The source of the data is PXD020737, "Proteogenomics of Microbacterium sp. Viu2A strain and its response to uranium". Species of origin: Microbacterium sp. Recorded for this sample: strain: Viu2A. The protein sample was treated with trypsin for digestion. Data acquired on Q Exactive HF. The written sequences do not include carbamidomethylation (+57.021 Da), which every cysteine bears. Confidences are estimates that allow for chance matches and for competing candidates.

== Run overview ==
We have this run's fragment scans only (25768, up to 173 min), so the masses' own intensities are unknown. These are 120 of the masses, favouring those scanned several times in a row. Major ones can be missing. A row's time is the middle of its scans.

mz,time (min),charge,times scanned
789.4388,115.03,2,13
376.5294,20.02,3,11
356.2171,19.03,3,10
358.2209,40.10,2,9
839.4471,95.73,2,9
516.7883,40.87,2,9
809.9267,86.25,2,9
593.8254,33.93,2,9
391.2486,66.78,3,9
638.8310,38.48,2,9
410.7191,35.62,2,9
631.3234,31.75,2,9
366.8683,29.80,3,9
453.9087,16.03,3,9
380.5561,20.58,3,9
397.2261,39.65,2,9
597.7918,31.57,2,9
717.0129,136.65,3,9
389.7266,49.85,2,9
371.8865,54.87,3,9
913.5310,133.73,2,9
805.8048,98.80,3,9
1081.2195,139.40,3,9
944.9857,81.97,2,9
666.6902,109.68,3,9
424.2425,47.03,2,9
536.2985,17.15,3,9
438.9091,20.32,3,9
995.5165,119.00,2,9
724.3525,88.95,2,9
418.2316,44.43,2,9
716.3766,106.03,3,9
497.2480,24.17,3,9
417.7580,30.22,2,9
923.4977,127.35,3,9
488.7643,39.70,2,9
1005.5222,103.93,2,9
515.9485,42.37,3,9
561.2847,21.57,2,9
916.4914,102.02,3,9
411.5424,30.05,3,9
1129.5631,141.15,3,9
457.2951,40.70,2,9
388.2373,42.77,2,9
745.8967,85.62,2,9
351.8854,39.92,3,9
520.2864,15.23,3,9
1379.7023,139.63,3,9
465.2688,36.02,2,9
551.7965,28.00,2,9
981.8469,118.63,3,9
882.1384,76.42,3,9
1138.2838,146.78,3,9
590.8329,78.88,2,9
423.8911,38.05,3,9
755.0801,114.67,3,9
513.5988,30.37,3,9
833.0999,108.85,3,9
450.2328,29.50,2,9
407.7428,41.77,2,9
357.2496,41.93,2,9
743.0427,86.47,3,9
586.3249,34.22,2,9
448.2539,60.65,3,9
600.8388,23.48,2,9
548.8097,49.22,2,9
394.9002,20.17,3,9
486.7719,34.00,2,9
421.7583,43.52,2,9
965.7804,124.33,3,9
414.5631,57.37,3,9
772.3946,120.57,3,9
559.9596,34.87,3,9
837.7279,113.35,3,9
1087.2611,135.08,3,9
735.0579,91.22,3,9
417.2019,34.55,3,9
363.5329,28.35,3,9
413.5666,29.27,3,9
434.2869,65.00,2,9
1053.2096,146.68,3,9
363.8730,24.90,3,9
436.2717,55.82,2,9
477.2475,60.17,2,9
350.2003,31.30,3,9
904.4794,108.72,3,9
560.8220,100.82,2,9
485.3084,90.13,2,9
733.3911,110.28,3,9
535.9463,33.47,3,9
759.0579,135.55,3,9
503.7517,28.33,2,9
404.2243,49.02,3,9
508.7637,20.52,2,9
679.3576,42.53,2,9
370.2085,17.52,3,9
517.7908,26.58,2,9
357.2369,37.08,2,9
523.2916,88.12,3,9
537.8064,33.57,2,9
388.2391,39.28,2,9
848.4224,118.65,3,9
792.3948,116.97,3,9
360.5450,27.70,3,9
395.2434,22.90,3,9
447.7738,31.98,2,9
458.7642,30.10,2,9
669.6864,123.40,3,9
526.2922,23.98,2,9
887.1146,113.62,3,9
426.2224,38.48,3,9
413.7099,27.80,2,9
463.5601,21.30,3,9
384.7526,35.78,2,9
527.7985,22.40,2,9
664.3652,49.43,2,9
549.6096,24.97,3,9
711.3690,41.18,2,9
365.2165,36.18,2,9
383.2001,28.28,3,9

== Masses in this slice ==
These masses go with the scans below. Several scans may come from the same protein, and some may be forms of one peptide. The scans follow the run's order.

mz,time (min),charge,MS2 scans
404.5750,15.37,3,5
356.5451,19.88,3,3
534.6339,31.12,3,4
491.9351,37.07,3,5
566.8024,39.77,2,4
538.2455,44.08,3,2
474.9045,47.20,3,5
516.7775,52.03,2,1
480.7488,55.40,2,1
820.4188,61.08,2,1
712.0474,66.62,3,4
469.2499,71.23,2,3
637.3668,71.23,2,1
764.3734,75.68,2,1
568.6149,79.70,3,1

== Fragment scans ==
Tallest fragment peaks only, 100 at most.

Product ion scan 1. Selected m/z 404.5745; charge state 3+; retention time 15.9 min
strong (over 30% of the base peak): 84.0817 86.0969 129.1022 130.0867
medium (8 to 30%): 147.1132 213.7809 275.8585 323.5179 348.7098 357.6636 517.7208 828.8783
Top hit: KDDRLVPLQK, 0.60
From: Transcriptional regulator (DC432_07310, A0A2T7WLG3, Microbacterium testaceum), if the peptide is right
Peaks accounted for:
* 84.0817 = imm(K-NH3)
* 86.0969 = imm(L/I)
* 129.1022 = y1-H2O
* 130.0867 = y1-NH3
* 147.1132 = y1

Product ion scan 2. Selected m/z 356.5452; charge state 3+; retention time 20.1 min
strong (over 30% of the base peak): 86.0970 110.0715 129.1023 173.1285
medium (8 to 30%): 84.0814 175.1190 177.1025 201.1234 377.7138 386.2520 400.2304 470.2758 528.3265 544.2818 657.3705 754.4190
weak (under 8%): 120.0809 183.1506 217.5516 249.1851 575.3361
Top hit: TVIPEKPQR, 0.99
From: Iron-siderophore ABC transporter substrate-binding protein (NMQ05_14855, A0ACD4B4E5, Microbacterium maritypicum)
Peaks accounted for:
* 84.0814 = imm(K-NH3)
* 86.0970 = imm(L/I)
* 173.1285 = a2
* 175.1190 = y1
* 201.1234 = b2
* 377.7138 = y6^2+
* 400.2304 = y3
* 528.3265 = y4
* 657.3705 = y5
* 754.4190 = y6

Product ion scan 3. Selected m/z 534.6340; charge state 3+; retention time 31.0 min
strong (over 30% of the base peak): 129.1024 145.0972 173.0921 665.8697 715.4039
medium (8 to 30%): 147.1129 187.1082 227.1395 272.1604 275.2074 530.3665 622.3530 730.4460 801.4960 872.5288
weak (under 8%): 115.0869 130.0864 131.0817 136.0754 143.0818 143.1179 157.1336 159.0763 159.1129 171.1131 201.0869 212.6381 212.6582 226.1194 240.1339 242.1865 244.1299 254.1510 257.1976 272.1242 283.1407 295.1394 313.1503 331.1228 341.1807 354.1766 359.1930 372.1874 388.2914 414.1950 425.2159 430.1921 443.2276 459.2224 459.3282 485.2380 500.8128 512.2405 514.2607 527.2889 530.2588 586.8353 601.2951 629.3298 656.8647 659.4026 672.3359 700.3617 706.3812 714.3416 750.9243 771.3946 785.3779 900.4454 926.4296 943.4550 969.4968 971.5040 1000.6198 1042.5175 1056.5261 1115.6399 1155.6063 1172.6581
Top hit: TAVSAGDKAAAEAALKK, 0.99
From: Small ribosomal subunit protein bS20 (rpsT, A0A4Y4B5S7, Microbacterium maritypicum)
Peaks accounted for:
* 115.0869 = int AA-CO
* 129.1024 = y1-H2O
* 130.0864 = y1-NH3
* 131.0817 = int SA-CO
* 143.0818 = int AA
* 143.1179 = int AV-CO
* 145.0972 = a2
* 147.1129 = y1
* 159.0763 = int SA
* 159.1129 = int VS-CO
* 171.1131 = int AV
* 173.0921 = b2
* 187.1082 = int VS
* 201.0869 = int AE
* 242.1865 = int LK
* 244.1299 = int DK
* 254.1510 = b3-H2O
* 257.1976 = y2-H2O
* 272.1242 = int AAE
* 272.1604 = b3
* 275.2074 = y2
* 331.1228 = int SAGD
* 341.1807 = b4-H2O
* 359.1930 = b4
* 372.1874 = int AGDK
* 388.2914 = y3
* 459.3282 = y4
* 500.8128 = y10^2+
* 530.3665 = y5
* 586.8353 = y12^2+
* 622.3530 = y13^2+
* 656.8647 = y14-H2O^2+
* 659.4026 = y6
* 665.8697 = y14^2+
* 715.4039 = y15^2+
* 730.4460 = y7
* 750.9243 = y16^2+
* 1000.6198 = y10
* 1115.6399 = y11
* 1172.6581 = y12

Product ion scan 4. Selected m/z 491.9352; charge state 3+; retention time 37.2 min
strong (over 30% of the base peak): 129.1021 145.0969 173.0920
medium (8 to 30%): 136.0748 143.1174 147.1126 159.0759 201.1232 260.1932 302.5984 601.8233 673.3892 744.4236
Compared with scan 3, this peptide measures about 128.10 Da lighter. Shared peaks include scan 3's b2 and y1. Shifted by that mass, divided by the ion's charge: scan 3's y3 to 260.1932 (y2 here), y14^2+ to 601.8233 (y13^2+ here).
Top hit: TAVSAGDKAAAEAALK, 0.90
From: Small ribosomal subunit protein bS20 (rpsT, A0A4Y4B5S7, Microbacterium maritypicum)
Peaks accounted for:
* 129.1021 = y1-H2O
* 145.0969 = a2
* 147.1126 = y1
* 159.0759 = int SA
* 173.0920 = b2
* 260.1932 = y2
* 601.8233 = y13^2+
* 673.3892 = y7
* 744.4236 = y8

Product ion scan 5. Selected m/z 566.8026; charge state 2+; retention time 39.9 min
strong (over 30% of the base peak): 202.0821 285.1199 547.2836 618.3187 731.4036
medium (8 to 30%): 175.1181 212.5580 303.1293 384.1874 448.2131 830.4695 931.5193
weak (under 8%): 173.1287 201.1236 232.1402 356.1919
Top hit: SNTVLAVSEGR, 0.99
From: ATP-binding protein (MLI01_01390, A0A4Y4B4Z1, Microbacterium maritypicum)
Peaks accounted for:
* 173.1287 = int TV-CO
* 175.1181 = y1
* 201.1236 = int TV
* 202.0821 = b2
* 232.1402 = y2
* 285.1199 = b3-H2O
* 303.1293 = b3
* 384.1874 = b4-H2O
* 448.2131 = y4
* 547.2836 = y5
* 618.3187 = y6
* 731.4036 = y7
* 830.4695 = y8
* 931.5193 = y9

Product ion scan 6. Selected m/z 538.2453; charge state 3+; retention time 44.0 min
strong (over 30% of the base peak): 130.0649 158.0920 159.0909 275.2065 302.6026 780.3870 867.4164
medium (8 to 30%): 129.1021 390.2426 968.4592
Top hit: NADGTWTSGADFDKK, 0.90
From: ATP-binding protein (MLI01_01390, A0A4Y4B4Z1, Microbacterium maritypicum)
Peaks accounted for:
* 129.1021 = y1-H2O
* 158.0920 = a2
* 159.0909 = imm(W)
* 275.2065 = y2
* 780.3870 = y7
* 867.4164 = y8
* 968.4592 = y9

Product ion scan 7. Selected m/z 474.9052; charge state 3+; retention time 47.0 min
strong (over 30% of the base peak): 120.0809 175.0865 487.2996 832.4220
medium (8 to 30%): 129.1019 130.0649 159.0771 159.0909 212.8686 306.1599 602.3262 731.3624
Top hit: FWTGVTEDPKSR, 0.90
From: Isoleucine--tRNA ligase (ileS, A0ACD4BAE7, Microbacterium maritypicum)
Peaks accounted for:
* 120.0809 = imm(F)
* 159.0771 = int TG
* 159.0909 = imm(W)
* 306.1599 = a2
* 487.2996 = y4
* 602.3262 = y5
* 731.3624 = y6
* 832.4220 = y7

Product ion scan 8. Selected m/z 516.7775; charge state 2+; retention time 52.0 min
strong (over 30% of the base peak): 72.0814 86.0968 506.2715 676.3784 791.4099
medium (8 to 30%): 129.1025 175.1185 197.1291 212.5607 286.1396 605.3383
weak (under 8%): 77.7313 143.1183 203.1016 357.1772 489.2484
Top hit: AGLDAVPAYR, 0.99
From: Aromatic amino acid aminotransferase (hisC, A0AAD3X3M8, Microbacterium maritypicum)
Peaks accounted for:
* 72.0814 = imm(V)
* 86.0968 = imm(L/I)
* 175.1185 = y1
* 197.1291 = int VP
* 286.1396 = int GLD
* 357.1772 = b4
* 489.2484 = y4-NH3
* 506.2715 = y4
* 605.3383 = y5
* 676.3784 = y6
* 791.4099 = y7

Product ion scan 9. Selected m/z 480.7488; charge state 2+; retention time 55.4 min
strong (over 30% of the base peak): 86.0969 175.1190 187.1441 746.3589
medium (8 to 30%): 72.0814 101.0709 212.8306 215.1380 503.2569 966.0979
Top hit: TLGWNVDR, 0.90
From: Class I SAM-dependent RNA methyltransferase (F6W70_15270, A0AAD3X3B6, Microbacterium maritypicum)
Peaks accounted for:
* 72.0814 = imm(V)
* 86.0969 = imm(L/I)
* 175.1190 = y1
* 187.1441 = a2
* 215.1380 = b2
* 503.2569 = y4
* 746.3589 = y6

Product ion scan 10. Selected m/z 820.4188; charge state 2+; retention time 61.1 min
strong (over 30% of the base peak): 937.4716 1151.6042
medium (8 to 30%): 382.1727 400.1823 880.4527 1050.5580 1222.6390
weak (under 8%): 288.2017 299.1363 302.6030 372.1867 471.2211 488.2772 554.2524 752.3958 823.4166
Top hit: ATSGTATIGGATYAELR, 0.99
From: ATP-binding cassette domain-containing protein (PWF71_15430, A0AAJ6AMQ3, Microbacterium maritypicum)
Peaks accounted for:
* 288.2017 = y2
* 299.1363 = b4-H2O
* 400.1823 = b5-H2O
* 471.2211 = b6-H2O
* 488.2772 = y4
* 752.3958 = y6
* 823.4166 = y7
* 880.4527 = y8
* 937.4716 = y9
* 1050.5580 = y10
* 1151.6042 = y11
* 1222.6390 = y12

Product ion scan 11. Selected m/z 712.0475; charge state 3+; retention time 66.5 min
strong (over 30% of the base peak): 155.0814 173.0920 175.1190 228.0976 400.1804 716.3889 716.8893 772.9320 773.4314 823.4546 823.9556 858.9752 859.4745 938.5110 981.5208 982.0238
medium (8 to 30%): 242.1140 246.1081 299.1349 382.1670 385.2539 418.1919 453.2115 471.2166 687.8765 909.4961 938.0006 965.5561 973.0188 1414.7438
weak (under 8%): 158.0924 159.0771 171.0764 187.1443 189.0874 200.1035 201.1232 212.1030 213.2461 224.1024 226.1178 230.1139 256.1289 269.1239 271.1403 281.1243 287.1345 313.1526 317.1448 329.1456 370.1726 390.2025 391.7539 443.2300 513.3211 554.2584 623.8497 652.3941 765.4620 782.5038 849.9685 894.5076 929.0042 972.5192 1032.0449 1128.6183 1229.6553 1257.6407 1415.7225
Top hit: ATSGTATIGGATYAELRQPLR, 0.99
From: ATP-binding cassette domain-containing protein (PWF71_15430, A0AAJ6AMQ3, Microbacterium maritypicum)
Peaks accounted for:
* 155.0814 = b2-H2O
* 158.0924 = y1-NH3
* 159.0771 = int GT
* 171.0764 = int TS-H2O
* 173.0920 = b2
* 175.1190 = y1
* 189.0874 = int TS
* 212.1030 = int GTA-H2O
* 226.1178 = int QP
* 228.0976 = int TSG-H2O
* 230.1139 = int GTA
* 242.1140 = b3-H2O
* 246.1081 = int TSG
* 287.1345 = int GGAT
* 299.1349 = b4-H2O
* 317.1448 = b4
* 385.2539 = y3
* 391.7539 = y6^2+
* 400.1804 = b5-H2O
* 418.1919 = b5
* 471.2166 = b6-H2O
* 513.3211 = y4
* 623.8497 = y10^2+
* 652.3941 = y5-NH3
* 687.8765 = y12^2+
* 716.3889 = y13^2+
* 716.8893 = y13^2+ isotope
* 765.4620 = y6-NH3
* 772.9320 = y14^2+
* 773.4314 = y14^2+ isotope
* 782.5038 = y6
* 823.4546 = y15^2+
* 823.9556 = y15^2+ isotope
* 849.9685 = y16-H2O^2+
* 858.9752 = y16^2+
* 859.4745 = y16^2+ isotope
* 894.5076 = y7-NH3
* 909.4961 = y17^2+
* 929.0042 = y18-H2O^2+
* 938.0006 = y18^2+
* 965.5561 = y8-NH3
* 972.5192 = y19-H2O^2+
* 973.0188 = y19-NH3^2+
* 981.5208 = y19^2+
* 982.0238 = y19^2+ isotope
* 1032.0449 = y20^2+
* 1128.6183 = y9-NH3
* 1229.6553 = y10-NH3
* 1414.7438 = y13-NH3

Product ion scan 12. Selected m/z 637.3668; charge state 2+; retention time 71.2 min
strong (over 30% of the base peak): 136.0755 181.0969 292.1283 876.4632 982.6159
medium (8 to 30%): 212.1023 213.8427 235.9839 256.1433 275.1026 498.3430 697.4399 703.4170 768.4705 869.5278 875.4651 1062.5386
Top hit: YQLTAAQPLLR, 0.99
From: ATP-binding protein (MLI01_01390, A0A4Y4B4Z1, Microbacterium maritypicum)
Peaks accounted for:
* 136.0755 = imm(Y)
* 275.1026 = b2-NH3
* 292.1283 = b2
* 498.3430 = y4
* 697.4399 = y6
* 768.4705 = y7
* 869.5278 = y8
* 982.6159 = y9

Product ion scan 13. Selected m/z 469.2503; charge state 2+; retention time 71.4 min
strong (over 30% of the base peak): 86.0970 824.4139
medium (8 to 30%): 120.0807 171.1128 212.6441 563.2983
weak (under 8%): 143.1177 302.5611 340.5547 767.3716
Top hit: IGGFSLGMR, 0.90
From: ATP-binding cassette domain-containing protein (PWF71_15430, A0AAJ6AMQ3, Microbacterium maritypicum)
Peaks accounted for:
* 86.0970 = imm(L/I)
* 120.0807 = imm(F)
* 143.1177 = a2
* 171.1128 = b2
* 563.2983 = y5
* 767.3716 = y7
* 824.4139 = y8

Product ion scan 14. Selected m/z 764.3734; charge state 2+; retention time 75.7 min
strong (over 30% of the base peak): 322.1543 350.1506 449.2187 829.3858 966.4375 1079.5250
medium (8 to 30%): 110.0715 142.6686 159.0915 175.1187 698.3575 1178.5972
Top hit: WYVIHSYAGFER, 0.90
From: Transcription termination/antitermination protein NusG (nusG, A0A4Y4B1A2, Microbacterium maritypicum)
Peaks accounted for:
* 110.0715 = imm(H)
* 159.0915 = imm(W)
* 175.1187 = y1
* 322.1543 = a2
* 350.1506 = b2
* 449.2187 = b3
* 829.3858 = y7
* 966.4375 = y8
* 1079.5250 = y9
* 1178.5972 = y10

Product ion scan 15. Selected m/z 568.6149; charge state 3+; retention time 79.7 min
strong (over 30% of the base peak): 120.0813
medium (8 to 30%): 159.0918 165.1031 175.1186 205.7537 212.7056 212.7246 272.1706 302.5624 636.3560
Top hit: FQVDSTGFWQVHPR, 0.60
From: a variant or close relative of Class I SAM-dependent RNA methyltransferase (F6W70_15270, A0AAD3X3B6, Microbacterium maritypicum), if the peptide is right
Peaks accounted for:
* 120.0813 = imm(F)
* 159.0918 = imm(W)
* 175.1186 = y1
* 272.1706 = y2
* 636.3560 = y5

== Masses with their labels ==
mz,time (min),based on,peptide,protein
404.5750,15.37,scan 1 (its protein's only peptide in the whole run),KDDRLVPLQK (uncertain),"Transcriptional regulator (A0A2T7WLG3), if the peptide is right (rests on one peptide)"
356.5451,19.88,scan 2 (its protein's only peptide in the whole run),TVIPEKPQR,Iron-siderophore ABC transporter substrate-binding protein (A0ACD4B4E5) (rests on one peptide)
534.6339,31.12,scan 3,TAVSAGDKAAAEAALKK,rpsT
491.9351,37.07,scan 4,TAVSAGDKAAAEAALK,rpsT
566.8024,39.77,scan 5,SNTVLAVSEGR,ATP-binding protein (A0A4Y4B4Z1)
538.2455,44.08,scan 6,NADGTWTSGADFDKK,ATP-binding protein (A0A4Y4B4Z1)
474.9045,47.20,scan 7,FWTGVTEDPKSR,ileS
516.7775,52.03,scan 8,AGLDAVPAYR,hisC
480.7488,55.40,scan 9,TLGWNVDR,Class I SAM-dependent RNA methyltransferase (A0AAD3X3B6)
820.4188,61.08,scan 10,ATSGTATIGGATYAELR,ATP-binding cassette domain-containing protein (A0AAJ6AMQ3)
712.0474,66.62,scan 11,ATSGTATIGGATYAELRQPLR,ATP-binding cassette domain-containing protein (A0AAJ6AMQ3)
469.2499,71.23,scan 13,IGGFSLGMR,ATP-binding cassette domain-containing protein (A0AAJ6AMQ3)
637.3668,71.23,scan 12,YQLTAAQPLLR,ATP-binding protein (A0A4Y4B4Z1)
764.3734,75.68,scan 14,WYVIHSYAGFER,nusG
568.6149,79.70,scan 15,FQVDSTGFWQVHPR (uncertain),"a variant or close relative of Class I SAM-dependent RNA methyltransferase (A0AAD3X3B6), if the peptide is right"

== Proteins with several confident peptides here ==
- Scans 3 and 4: 2 peptides of Small ribosomal subunit protein bS20 (rpsT, A0A4Y4B5S7, Microbacterium maritypicum). These scans cover residues 37-53 of its 86 residues.
- Scans 5, 6 and 12: 3 peptides of ATP-binding protein (MLI01_01390, A0A4Y4B4Z1, Microbacterium maritypicum). These scans cover residues 119-129, 915-929 and 1520-1530 of its 2008 residues.
- Scans 10, 11 and 13: 3 peptides of ATP-binding cassette domain-containing protein (PWF71_15430, A0AAJ6AMQ3, Microbacterium maritypicum). These scans cover residues 58-78 and 130-138 of its 666 residues.